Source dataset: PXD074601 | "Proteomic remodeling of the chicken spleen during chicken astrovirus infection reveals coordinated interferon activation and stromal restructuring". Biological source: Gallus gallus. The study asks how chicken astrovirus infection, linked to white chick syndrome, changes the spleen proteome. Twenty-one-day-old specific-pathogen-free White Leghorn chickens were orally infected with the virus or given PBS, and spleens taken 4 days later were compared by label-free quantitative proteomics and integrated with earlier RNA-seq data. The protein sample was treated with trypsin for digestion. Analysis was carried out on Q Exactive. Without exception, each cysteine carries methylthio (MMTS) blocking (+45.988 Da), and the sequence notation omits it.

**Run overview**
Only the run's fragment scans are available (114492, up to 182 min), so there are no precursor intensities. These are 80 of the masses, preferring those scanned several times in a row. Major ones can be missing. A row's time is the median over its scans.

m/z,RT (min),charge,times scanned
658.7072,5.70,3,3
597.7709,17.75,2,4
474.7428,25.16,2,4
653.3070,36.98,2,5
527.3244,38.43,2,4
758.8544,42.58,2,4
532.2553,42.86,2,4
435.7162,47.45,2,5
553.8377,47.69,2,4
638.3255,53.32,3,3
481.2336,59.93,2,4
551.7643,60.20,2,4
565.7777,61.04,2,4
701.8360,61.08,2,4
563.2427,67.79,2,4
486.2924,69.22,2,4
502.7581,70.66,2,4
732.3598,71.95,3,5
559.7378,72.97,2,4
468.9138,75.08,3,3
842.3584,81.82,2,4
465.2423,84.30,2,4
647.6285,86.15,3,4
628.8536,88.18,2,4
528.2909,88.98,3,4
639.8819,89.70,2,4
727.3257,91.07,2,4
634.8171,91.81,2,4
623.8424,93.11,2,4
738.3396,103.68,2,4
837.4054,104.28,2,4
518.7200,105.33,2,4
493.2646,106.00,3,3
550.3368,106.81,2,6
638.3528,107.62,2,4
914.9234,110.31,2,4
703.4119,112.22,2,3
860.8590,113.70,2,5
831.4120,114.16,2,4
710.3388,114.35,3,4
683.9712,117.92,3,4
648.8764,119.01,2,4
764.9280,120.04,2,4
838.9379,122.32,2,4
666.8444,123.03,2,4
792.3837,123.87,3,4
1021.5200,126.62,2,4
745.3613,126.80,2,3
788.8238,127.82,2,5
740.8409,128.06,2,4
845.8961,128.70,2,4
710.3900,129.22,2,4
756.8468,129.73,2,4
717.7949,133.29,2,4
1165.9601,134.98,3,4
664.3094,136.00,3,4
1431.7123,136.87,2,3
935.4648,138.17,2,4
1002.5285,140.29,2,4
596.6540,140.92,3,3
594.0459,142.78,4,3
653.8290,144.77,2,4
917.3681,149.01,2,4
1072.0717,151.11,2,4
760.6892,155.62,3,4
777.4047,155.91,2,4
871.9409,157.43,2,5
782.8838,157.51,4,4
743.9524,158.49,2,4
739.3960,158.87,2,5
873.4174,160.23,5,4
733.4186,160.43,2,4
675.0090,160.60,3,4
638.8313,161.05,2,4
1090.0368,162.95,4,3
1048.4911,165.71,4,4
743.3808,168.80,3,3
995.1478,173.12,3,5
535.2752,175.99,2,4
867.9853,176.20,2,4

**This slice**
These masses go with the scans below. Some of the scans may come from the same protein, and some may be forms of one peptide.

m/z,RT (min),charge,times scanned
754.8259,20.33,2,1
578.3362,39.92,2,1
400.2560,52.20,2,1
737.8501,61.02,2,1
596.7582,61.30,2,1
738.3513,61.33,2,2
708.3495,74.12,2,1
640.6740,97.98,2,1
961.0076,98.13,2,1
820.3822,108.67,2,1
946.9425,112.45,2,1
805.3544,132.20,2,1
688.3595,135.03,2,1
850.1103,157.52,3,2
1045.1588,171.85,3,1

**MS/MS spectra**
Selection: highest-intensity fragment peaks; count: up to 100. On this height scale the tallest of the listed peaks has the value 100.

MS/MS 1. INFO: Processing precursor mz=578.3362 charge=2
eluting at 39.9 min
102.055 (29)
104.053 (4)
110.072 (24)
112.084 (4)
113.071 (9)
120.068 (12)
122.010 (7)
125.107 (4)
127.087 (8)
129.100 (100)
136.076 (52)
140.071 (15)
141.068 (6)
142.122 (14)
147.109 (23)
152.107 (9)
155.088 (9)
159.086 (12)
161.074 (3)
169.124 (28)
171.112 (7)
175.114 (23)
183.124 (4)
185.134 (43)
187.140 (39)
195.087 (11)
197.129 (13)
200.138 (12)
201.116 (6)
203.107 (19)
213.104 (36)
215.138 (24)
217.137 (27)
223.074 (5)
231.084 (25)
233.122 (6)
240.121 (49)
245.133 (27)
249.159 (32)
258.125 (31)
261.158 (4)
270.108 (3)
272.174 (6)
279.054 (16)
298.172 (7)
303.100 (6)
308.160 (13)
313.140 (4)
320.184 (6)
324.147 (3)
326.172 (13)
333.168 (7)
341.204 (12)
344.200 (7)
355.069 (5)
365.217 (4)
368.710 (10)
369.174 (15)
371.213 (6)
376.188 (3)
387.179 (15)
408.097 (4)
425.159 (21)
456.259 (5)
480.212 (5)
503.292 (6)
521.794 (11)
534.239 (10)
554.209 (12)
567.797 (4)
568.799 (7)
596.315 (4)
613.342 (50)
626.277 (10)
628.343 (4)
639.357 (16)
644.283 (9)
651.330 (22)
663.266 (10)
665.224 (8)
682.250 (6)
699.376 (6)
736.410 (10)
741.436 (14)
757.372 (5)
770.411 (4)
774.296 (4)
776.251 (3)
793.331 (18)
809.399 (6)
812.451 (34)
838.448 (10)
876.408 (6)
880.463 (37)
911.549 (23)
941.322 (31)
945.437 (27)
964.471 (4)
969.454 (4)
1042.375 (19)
Peptide: IMVAKPNNLR (confidence 90%)
Interpreted peaks: M immonium 104.053 | a2 217.137 | b2 245.133 | b5^2+ 272.174 | b3 344.200 | b7-H2O^2+ 368.710 | y9^2+ 521.794 | y5-NH3 596.315 | y5 613.342 | b7-H2O 736.410 | y6 741.436 | y8 911.549

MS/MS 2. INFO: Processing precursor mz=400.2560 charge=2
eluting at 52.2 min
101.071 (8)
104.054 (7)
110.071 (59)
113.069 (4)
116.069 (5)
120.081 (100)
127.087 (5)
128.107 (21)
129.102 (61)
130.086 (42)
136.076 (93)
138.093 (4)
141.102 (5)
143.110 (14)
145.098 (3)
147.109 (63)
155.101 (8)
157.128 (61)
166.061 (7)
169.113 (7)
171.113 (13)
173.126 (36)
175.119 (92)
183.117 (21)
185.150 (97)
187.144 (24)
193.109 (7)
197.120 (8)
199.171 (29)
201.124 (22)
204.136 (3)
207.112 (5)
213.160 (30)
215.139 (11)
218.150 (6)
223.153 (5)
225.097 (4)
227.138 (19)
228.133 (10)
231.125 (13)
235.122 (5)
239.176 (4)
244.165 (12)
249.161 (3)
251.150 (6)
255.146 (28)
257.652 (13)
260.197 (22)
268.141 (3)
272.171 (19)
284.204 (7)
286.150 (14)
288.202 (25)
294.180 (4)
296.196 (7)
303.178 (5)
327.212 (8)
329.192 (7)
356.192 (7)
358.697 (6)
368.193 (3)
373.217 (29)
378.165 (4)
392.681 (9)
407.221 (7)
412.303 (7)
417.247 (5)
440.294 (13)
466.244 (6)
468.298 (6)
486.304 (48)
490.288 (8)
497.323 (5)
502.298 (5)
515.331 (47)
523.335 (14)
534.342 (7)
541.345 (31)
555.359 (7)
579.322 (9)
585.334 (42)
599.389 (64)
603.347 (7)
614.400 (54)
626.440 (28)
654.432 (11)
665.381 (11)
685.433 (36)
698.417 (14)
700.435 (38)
Peptide: VTLITPR (confidence 99%)
Interpreted peaks: a2 173.126 | y1 175.119 | b2 201.124 | y2-NH3 255.146 | y2 272.171 | b3-H2O 296.196 | y3-NH3 356.192 | y3 373.217 | y4-H2O 468.298 | y4 486.304 | y5 599.389 | y6 700.435

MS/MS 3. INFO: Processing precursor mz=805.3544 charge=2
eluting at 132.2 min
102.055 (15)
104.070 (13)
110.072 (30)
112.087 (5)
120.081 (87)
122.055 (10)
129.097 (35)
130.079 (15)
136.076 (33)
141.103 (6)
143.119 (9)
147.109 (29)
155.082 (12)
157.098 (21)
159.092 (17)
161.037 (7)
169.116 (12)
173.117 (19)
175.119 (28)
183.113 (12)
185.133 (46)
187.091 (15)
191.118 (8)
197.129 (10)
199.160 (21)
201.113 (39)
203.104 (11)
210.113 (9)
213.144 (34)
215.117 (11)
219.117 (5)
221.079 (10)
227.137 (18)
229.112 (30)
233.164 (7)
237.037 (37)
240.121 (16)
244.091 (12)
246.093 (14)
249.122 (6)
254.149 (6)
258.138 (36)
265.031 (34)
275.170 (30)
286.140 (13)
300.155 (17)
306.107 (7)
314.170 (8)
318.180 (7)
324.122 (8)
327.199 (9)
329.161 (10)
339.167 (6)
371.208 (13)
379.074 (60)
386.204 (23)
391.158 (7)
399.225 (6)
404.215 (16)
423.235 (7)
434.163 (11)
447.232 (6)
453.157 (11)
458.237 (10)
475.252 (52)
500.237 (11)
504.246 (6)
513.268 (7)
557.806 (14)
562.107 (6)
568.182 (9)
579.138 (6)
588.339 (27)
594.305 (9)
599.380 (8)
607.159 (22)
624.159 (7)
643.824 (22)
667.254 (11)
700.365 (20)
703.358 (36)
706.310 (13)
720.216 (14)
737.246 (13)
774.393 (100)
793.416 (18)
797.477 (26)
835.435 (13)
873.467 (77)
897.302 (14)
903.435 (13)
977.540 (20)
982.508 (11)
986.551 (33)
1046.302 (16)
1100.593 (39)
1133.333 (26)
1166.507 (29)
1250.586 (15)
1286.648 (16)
Peptide: DCNMNLVADIAEQK (confidence 99%)
Interpreted peaks: E immonium 102.055 | a2 237.037 | b2 265.031 | y2 275.170 | internal-VAD 286.140 | internal-ADI 300.155 | internal-IAE 314.170 | b3 379.074 | y3-H2O 386.204 | internal-LVAD 399.225 | y3 404.215 | y4 475.252 | y5 588.339 | b5 624.159 | y6 703.358 | b6-NH3 720.216 | b6 737.246 | y7 774.393 | y8 873.467 | y9 986.551 | y10 1100.593

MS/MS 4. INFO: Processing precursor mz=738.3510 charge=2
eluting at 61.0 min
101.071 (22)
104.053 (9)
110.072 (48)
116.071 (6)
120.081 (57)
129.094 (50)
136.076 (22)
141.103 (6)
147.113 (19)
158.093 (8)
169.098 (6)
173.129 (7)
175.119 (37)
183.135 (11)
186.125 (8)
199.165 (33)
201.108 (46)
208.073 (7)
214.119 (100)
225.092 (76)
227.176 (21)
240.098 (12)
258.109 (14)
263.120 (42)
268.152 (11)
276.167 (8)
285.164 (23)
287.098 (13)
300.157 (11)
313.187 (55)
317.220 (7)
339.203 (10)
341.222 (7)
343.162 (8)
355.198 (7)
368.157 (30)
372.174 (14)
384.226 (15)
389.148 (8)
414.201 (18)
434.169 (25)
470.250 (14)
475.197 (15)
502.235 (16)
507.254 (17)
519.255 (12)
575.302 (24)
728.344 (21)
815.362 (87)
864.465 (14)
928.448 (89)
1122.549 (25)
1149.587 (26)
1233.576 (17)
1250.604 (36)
Peptide: FDGNILSEEGHTR as its M+1 isotope (confidence 99%)
Interpreted peaks: H immonium 110.072 | F immonium 120.081 | y1-NH3 158.093 | y1 175.119 | y2 276.167 | internal-DGN 287.098 | b4 434.169 | y4 470.250 | y6 728.344 | y7 815.362 | y8 928.448

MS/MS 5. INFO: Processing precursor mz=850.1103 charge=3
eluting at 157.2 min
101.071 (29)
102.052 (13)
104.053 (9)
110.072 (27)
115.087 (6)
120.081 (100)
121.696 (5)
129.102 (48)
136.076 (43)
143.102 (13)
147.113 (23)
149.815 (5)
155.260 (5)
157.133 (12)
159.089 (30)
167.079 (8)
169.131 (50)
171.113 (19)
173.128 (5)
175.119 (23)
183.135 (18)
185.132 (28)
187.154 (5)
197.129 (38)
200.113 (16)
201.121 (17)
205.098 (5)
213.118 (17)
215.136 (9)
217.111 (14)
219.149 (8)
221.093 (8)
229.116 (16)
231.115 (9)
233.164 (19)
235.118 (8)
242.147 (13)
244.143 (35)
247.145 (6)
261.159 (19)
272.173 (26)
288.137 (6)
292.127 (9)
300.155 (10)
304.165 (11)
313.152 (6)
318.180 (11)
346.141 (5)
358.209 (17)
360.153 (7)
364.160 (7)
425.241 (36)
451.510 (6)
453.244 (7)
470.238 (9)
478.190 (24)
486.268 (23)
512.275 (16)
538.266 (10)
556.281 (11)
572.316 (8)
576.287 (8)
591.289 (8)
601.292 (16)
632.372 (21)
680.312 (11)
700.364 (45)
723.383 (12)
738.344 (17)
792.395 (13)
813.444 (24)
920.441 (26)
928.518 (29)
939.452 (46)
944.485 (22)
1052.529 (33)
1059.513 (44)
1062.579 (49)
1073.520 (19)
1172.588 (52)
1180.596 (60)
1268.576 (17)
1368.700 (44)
Peptide: LFPHEVTDLQPVLDMIVDQNPK (confidence 99%)
Interpreted peaks: Q immonium 101.071 | M immonium 104.053 | H immonium 110.072 | F immonium 120.081 | y1-H2O 129.102 | y1 147.113 | a2 233.164 | b2 261.159 | b3 358.209 | internal-PHE 364.160 | internal-PVLD 425.241 | b8^2+ 470.238 | y4 486.268 | internal-PVLDM 556.281 | y5 601.292 | y6 700.364 | b6 723.383 | y7 813.444 | b8 939.452 | y8 944.485 | b9 1052.529 | y9 1059.513 | y10 1172.588 | b10 1180.596 | y12 1368.700

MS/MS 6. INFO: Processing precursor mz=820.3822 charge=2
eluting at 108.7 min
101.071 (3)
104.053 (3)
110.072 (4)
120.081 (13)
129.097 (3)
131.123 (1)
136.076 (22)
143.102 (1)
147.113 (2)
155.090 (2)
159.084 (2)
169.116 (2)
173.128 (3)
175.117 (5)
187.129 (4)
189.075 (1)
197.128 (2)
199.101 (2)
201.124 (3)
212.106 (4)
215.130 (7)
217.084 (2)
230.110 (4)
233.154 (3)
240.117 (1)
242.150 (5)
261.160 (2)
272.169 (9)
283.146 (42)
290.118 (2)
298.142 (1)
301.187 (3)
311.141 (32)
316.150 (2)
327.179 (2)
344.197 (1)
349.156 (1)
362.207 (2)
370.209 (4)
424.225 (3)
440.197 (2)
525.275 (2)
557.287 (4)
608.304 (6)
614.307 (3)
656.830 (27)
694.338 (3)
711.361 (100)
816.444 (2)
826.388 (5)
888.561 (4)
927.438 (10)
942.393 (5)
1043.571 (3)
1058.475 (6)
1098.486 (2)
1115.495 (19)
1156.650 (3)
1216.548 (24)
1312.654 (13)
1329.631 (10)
Peptide: YFLTGMTDPGPGMPR (confidence 99%)
Interpreted peaks: M immonium 104.053 | F immonium 120.081 | Y immonium 136.076 | y1 175.117 | internal-TD 217.084 | internal-FL 261.160 | y2 272.169 | a2 283.146 | internal-TGM 290.118 | b2 311.141 | internal-FLT-H2O 344.197 | internal-FLT 362.207 | b3 424.225 | internal-PGPGM 440.197 | b4 525.275 | y5 557.287 | y6 614.307 | y7-NH3 694.338 | y7 711.361 | y8 826.388 | y9 927.438 | y10 1058.475 | y11-NH3 1098.486 | y11 1115.495 | y12 1216.548 | y13 1329.631

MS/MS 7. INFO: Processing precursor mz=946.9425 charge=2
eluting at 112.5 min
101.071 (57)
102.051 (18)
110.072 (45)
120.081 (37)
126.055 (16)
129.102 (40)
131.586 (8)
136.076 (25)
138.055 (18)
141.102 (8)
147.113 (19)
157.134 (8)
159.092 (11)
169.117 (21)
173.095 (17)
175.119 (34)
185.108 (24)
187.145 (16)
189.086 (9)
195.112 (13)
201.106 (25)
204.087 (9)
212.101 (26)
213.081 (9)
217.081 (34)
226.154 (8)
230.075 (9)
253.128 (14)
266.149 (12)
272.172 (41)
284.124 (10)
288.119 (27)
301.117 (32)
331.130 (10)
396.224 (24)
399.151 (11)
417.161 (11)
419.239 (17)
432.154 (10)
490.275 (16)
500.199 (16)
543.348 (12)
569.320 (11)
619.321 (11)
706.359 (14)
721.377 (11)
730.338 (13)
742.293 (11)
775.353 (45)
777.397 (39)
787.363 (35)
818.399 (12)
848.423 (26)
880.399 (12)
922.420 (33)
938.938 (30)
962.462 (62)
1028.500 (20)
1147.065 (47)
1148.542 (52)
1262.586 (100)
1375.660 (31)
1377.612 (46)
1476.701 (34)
Peptide: SEAETLNWNAASEAFPR (confidence 99%)
Interpreted peaks: F immonium 120.081 | W immonium 159.092 | y1 175.119 | a2 189.086 | b2 217.081 | y2 272.172 | b3 288.119 | b4-H2O 399.151 | b4 417.161 | y3 419.239 | y4 490.275 | b5-H2O 500.199 | y5 619.321 | y6 706.359 | y7 777.397 | y8 848.423 | y9 962.462 | y10 1148.542 | y11 1262.586 | y12 1375.660 | y13 1476.701

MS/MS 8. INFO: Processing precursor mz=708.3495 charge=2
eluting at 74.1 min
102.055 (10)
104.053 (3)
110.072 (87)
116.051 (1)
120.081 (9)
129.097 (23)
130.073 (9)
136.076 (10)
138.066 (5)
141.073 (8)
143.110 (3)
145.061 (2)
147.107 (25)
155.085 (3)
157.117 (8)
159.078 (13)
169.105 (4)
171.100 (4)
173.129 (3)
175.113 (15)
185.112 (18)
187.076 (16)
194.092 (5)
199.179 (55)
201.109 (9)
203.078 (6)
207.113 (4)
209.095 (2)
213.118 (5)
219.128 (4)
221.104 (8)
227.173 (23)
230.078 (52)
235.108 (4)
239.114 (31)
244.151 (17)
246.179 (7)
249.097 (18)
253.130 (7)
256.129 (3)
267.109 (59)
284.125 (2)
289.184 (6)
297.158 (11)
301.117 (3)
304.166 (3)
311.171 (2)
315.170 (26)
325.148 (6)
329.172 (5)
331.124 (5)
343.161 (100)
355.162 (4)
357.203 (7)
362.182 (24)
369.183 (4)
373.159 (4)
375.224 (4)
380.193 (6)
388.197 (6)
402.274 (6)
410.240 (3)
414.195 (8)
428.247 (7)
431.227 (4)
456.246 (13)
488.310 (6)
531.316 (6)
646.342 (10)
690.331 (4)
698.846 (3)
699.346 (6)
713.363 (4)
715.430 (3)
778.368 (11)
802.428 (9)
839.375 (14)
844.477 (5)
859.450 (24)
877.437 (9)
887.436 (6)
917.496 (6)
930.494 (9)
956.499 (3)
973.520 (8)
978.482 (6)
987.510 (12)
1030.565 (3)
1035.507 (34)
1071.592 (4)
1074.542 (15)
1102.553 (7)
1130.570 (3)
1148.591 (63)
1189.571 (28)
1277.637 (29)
Peptide: HELGTVCVQNLR as its M+1 isotope (confidence 99%)
Interpreted peaks: E immonium 102.055 | H immonium 110.072 | a2 239.114 | b2-H2O 249.097 | b2 267.109 | b3-H2O 362.182 | b3 380.193 | parent-H2O^2+ 698.846 | parent-H2O^2+ 13C 699.346 | y6 778.368 | y7 877.437 | y8 978.482 | y9 1035.507 | y10-H2O 1130.570 | y10 1148.591 | y11 1277.637

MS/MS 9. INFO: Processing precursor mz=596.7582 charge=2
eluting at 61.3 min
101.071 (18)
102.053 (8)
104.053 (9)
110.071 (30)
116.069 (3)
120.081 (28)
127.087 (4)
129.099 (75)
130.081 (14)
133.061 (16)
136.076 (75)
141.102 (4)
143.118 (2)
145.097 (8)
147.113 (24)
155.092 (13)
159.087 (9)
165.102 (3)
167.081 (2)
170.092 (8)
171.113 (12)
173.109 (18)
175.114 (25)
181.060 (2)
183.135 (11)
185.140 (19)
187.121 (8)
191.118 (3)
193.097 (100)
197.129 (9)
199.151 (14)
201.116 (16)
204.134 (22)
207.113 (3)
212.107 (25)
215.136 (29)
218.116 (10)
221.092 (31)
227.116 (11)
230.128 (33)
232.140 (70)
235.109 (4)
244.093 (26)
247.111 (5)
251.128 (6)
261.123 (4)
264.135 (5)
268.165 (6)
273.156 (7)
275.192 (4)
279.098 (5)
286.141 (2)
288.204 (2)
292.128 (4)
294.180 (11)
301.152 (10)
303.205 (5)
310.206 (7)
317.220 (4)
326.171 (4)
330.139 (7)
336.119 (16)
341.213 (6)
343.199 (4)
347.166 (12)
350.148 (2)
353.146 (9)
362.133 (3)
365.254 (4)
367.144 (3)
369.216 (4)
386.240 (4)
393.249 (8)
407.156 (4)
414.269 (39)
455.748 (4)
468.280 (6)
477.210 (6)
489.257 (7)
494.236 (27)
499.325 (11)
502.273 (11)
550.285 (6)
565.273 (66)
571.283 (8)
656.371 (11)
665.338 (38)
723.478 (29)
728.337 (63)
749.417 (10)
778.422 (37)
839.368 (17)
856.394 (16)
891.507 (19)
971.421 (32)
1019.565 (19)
Peptide: GYDQYAFDGR as its M+1 isotope (confidence 99%)
Interpreted peaks: Q immonium 101.071 | F immonium 120.081 | Y immonium 136.076 | a2 193.097 | b2 221.092 | y2 232.140 | y3-NH3 330.139 | b3 336.119 | y3 347.166 | internal-YDQ 407.156 | y4-NH3 477.210 | y4 494.236 | y5 565.273 | y6 728.337 | y7-NH3 839.368 | y7 856.394 | y8 971.421

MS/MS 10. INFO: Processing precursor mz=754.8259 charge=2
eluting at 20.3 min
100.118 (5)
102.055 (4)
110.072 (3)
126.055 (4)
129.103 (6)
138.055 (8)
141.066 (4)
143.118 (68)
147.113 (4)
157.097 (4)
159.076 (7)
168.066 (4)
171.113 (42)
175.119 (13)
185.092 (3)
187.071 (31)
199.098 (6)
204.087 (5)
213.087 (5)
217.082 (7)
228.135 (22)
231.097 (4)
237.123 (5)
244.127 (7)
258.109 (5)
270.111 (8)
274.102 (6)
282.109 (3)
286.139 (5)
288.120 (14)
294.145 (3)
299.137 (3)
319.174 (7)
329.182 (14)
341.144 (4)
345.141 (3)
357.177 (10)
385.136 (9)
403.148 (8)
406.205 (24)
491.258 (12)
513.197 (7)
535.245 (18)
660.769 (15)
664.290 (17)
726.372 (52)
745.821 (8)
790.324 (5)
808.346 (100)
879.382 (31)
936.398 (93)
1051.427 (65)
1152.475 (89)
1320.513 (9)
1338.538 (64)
Peptide: AVGETDGAGSEESGSR (confidence 99%)
Interpreted peaks: E immonium 102.055 | internal-VG-CO 129.103 | a2 143.118 | internal-VG 157.097 | internal-GE-CO 159.076 | b2 171.113 | y1 175.119 | internal-GE 187.071 | internal-ET-H2O 213.087 | internal-TD 217.082 | b3 228.135 | internal-ET 231.097 | internal-TDG 274.102 | internal-VGE 286.139 | internal-GET 288.120 | y3 319.174 | a4 329.182 | internal-TDGA 345.141 | b4 357.177 | internal-GETD 403.148 | y4 406.205 | y5 535.245 | y14-H2O^2+ 660.769 | y6 664.290 | parent-H2O^2+ 745.821 | y8 808.346 | y9 879.382 | y10 936.398 | y11 1051.427 | y12 1152.475 | y14 1338.538

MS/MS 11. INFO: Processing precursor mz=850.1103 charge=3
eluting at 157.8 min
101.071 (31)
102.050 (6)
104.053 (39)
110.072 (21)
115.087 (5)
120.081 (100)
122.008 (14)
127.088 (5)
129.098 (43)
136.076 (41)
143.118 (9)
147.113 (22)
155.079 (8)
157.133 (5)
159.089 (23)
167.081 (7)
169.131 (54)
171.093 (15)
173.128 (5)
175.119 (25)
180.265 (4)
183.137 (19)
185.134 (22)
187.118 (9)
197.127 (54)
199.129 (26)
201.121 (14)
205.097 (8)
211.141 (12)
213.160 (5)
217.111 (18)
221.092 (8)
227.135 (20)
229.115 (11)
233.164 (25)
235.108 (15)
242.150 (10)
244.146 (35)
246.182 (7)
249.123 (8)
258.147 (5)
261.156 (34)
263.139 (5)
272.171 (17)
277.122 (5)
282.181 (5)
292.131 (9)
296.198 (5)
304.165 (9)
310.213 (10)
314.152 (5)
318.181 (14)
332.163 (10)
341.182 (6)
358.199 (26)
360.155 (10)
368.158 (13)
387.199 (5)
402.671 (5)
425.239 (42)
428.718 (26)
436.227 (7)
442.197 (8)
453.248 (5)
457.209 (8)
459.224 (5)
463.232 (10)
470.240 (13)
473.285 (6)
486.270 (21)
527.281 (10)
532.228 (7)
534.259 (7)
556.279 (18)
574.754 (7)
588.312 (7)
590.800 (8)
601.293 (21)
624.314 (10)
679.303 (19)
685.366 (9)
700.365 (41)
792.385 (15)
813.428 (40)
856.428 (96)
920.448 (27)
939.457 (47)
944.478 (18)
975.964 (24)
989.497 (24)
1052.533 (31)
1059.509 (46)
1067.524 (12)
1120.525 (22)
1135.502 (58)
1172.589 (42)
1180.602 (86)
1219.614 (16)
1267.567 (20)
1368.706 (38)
The same precursor as scan 5. Shared peaks include that scan's y1, y4, y5, y6, y8, y9, y10 and y12.
Peptide: LFPHEVTDLQPVLDMIVDQNPK (confidence 99%)
Interpreted peaks: Q immonium 101.071 | M immonium 104.053 | H immonium 110.072 | F immonium 120.081 | y1 147.113 | y3-NH3^2+ 171.093 | y2-NH3 227.135 | a2 233.164 | b2 261.156 | internal-PVL 310.213 | y3-NH3 341.182 | internal-PVLD 425.239 | internal-VLDM 459.224 | internal-PHEV 463.232 | b8^2+ 470.240 | y4 486.270 | internal-PVLDM 556.279 | b10^2+ 590.800 | y5 601.293 | b5 624.314 | internal-PHEVTD 679.303 | y6 700.365 | b8 939.457 | y8 944.478 | b9 1052.533 | y9 1059.509 | y10 1172.589 | b10 1180.602 | y12 1368.706

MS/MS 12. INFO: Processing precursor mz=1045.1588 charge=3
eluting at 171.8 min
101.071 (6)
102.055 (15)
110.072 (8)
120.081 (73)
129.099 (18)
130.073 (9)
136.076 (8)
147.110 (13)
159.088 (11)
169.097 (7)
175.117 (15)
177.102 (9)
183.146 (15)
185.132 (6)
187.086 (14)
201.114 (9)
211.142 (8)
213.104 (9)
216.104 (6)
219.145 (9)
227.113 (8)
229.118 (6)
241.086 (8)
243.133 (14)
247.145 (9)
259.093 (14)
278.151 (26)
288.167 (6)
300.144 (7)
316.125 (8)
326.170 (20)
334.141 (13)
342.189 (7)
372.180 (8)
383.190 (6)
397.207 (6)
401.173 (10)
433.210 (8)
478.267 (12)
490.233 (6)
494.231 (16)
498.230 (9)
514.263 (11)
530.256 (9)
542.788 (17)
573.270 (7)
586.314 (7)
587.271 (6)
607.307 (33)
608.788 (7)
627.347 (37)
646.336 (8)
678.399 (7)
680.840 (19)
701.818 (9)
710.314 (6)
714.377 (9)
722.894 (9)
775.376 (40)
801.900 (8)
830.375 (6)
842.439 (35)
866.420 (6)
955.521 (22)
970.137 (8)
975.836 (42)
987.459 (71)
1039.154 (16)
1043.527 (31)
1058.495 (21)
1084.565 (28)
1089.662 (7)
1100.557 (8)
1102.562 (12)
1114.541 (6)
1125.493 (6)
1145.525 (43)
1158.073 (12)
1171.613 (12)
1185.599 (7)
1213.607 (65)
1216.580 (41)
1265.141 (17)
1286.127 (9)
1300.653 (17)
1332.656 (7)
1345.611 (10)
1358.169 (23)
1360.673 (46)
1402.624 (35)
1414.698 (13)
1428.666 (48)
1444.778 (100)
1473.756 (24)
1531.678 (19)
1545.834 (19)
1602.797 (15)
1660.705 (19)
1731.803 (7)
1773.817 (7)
Peptide: REDLISQLEEFIEEGEASAPDERPDMK (confidence 99%)
Interpreted peaks: Q immonium 101.071 | E immonium 102.055 | F immonium 120.081 | y1 147.110 | internal-AP 169.097 | internal-DL 229.118 | internal-LE 243.133 | internal-EE 259.093 | y2 278.151 | internal-LEE 372.180 | b3 401.173 | b8^2+ 478.267 | y4 490.233 | y8^2+ 494.231 | internal-PDER 498.230 | b4 514.263 | b9^2+ 542.788 | y10^2+ 573.270 | b10^2+ 607.307 | y11^2+ 608.788 | b5 627.347 | y5 646.336 | b11^2+ 680.840 | y13^2+ 701.818 | internal-PDERPD 710.314 | b6 714.377 | y6 775.376 | b13^2+ 801.900 | b7 842.439 | b14^2+ 866.420 | b8 955.521 | y8 987.459 | parent-H2O^3+ 1039.154 | y9 1058.495 | b9 1084.565 | y10 1145.525 | b10 1213.607 | y11 1216.580 | y12 1345.611 | b11 1360.673 | y13 1402.624 | b25^2+ 1428.666 | b12 1473.756 | y14 1531.678 | b13 1602.797 | y15 1660.705 | y16 1773.817

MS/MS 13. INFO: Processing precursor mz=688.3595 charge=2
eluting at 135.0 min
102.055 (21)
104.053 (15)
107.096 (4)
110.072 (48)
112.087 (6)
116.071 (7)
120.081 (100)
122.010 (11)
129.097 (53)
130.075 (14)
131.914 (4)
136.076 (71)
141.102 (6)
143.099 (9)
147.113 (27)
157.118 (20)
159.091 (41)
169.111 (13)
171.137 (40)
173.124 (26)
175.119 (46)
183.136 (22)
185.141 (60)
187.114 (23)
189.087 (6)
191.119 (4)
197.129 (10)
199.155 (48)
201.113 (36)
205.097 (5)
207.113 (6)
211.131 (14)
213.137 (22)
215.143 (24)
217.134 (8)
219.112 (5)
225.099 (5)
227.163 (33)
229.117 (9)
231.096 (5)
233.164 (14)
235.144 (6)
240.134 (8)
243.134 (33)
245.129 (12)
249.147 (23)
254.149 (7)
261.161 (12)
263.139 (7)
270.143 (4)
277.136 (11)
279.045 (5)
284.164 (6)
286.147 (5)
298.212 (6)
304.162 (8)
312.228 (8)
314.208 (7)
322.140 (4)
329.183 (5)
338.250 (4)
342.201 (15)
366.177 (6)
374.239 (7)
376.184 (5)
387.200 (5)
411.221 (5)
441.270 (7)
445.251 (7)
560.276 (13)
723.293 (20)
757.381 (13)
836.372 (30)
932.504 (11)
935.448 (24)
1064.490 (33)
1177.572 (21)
Peptide: VVIEVICENVGR (confidence 90%)
Interpreted peaks: E immonium 102.055 | R-NH3 immonium 112.087 | y1 175.119 | b3 312.228 | b4 441.270 | y4 445.251 | y6 723.293 | y7 836.372 | y8 935.448 | y9 1064.490 | y10 1177.572

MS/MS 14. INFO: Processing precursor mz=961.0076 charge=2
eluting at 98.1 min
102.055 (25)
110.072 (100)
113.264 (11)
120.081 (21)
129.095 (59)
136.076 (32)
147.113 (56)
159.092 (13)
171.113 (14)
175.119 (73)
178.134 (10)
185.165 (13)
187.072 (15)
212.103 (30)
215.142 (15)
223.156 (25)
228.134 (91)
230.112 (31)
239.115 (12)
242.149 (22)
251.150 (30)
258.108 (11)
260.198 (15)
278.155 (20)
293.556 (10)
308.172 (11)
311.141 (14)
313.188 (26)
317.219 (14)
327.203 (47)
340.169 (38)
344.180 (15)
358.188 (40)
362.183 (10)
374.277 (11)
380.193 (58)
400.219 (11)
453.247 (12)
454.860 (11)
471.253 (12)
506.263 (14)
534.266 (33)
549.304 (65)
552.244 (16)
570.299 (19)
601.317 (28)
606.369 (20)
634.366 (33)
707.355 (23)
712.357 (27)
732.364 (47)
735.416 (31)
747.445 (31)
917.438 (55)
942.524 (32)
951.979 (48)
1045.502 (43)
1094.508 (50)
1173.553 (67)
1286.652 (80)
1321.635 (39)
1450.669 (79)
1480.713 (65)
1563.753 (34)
Peptide: INVLGHLQQGGAPTPFDR as its M+1 isotope (confidence 99%)
Interpreted peaks: H immonium 110.072 | F immonium 120.081 | internal-LG 171.113 | y1 175.119 | internal-HL-CO 223.156 | b2 228.134 | internal-LQ 242.149 | internal-HL 251.150 | internal-LGH 308.172 | b3 327.203 | y4 534.266 | a6 606.369 | b6 634.366 | y13^2+ 712.357 | y6 732.364 | b7 747.445 | y9 917.438 | parent-NH3^2+ 951.979 | y10 1045.502 | y11 1173.553 | y12 1286.652 | y14 1480.713

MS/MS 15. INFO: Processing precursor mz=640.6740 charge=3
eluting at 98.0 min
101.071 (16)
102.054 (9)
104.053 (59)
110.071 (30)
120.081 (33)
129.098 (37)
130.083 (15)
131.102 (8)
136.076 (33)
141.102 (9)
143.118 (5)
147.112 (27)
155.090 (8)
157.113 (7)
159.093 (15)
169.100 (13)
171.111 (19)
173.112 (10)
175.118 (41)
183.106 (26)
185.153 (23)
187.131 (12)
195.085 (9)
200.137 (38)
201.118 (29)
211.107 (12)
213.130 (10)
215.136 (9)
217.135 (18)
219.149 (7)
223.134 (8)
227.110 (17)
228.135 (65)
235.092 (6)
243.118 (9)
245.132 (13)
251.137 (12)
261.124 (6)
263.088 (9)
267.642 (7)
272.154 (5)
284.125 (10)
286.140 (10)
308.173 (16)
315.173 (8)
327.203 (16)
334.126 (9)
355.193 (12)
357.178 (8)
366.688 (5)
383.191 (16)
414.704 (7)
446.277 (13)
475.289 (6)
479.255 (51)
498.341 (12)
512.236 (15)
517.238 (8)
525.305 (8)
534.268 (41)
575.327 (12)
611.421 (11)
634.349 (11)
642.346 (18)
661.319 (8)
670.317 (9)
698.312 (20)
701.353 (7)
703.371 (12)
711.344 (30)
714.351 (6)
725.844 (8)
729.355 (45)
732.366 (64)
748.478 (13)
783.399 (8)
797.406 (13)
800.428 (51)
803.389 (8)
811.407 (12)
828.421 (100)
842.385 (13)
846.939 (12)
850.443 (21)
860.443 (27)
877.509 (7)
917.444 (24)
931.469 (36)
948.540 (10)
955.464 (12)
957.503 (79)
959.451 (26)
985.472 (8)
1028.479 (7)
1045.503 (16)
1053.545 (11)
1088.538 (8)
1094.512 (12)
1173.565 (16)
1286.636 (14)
Peptide: INVLGHLQQGGAPTPFDR (confidence 99%)
Interpreted peaks: Q immonium 101.071 | H immonium 110.071 | F immonium 120.081 | y1 175.118 | a2 200.137 | b2-NH3 211.107 | b2 228.135 | y4^2+ 267.642 | internal-LGH 308.173 | b3 327.203 | y6^2+ 366.688 | y4-NH3 517.238 | y4 534.268 | b13-H2O^2+ 634.349 | y6-H2O 714.351 | y6 732.366 | y15^2+ 797.406 | y7 803.389 | y16^2+ 846.939 | y8 860.443 | y9 917.444 | y10-NH3 1028.479 | y10 1045.503 | y11 1173.565 | y12 1286.636

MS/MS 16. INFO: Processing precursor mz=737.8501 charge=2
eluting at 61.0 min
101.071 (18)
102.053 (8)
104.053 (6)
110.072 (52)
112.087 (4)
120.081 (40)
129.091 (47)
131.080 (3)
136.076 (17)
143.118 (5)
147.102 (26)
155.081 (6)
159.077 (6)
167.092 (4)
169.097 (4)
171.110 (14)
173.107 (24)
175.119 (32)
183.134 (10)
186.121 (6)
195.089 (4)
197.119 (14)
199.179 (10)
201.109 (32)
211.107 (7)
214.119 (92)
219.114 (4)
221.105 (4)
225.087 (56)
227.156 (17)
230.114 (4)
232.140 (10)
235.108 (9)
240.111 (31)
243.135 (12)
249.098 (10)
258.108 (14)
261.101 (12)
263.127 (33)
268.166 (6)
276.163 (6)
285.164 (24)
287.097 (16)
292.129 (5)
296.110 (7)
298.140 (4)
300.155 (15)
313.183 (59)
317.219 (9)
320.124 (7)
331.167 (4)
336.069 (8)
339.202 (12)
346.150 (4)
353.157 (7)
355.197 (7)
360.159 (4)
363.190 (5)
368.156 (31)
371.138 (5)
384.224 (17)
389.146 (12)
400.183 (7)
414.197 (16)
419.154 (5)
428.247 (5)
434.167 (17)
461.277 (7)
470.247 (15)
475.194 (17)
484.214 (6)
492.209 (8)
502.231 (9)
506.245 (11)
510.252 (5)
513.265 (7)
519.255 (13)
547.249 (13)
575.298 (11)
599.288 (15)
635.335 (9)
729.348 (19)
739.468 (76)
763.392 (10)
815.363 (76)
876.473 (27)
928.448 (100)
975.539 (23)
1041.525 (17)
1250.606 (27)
Peptide: FDGNILSEEGHTR (confidence 99%)
Interpreted peaks: H immonium 110.072 | R-NH3 immonium 112.087 | F immonium 120.081 | y1 175.119 | a2 235.108 | y2 276.163 | internal-DGN 287.097 | a3 292.129 | b3 320.124 | internal-DGNI 400.183 | internal-NILS 428.247 | b4 434.167 | y4 470.247 | a5 519.255 | b5 547.249 | y5 599.288 | y7 815.363 | y8 928.448 | y9 1041.525

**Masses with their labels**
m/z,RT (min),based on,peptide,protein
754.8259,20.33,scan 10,AVGETDGAGSEESGSR,TBCD
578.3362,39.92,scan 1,IMVAKPNNLR,FADD
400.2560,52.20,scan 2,VTLITPR,TBCD
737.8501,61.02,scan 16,FDGNILSEEGHTR,TBCD
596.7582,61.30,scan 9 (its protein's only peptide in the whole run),GYDQYAFDGR as its M+1 isotope,MHCY63 (rests on one peptide)
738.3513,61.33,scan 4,FDGNILSEEGHTR as its M+1 isotope,TBCD
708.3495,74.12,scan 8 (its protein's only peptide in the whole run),HELGTVCVQNLR as its M+1 isotope,MHCY63 (rests on one peptide)
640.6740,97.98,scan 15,INVLGHLQQGGAPTPFDR,PFKL
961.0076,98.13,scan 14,INVLGHLQQGGAPTPFDR as its M+1 isotope,PFKL
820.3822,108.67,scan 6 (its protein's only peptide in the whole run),YFLTGMTDPGPGMPR,MHCY63 (rests on one peptide)
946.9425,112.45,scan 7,SEAETLNWNAASEAFPR,TBCD
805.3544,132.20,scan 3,DCNMNLVADIAEQK,FADD
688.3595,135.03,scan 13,VVIEVICENVGR,FADD
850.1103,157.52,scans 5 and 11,LFPHEVTDLQPVLDMIVDQNPK,TBCD
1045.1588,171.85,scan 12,REDLISQLEEFIEEGEASAPDERPDMK,FADD

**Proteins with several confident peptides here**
- Scans 1, 3, 12 and 13: 4 peptides of FAS-associated death domain protein (FADD, F1NKQ7). These scans cover residues 72-98, 105-116, 135-144 and 173-186 of its 195 residues.
- Scans 2, 4, 5, 7, 10, 11 and 16: 5 peptides of Tubulin-specific chaperone D (TBCD, Q5ZI87). These scans cover residues 2-17, 122-143, 171-183, 804-810 and 956-972 of its 1019 residues.
- Scans 6, 8 and 9: 3 peptides of Ig-like domain-containing protein (MHCY63, A0A8V0XA48). These scans cover residues 148-162, 249-258 and 296-307 of its 445 residues.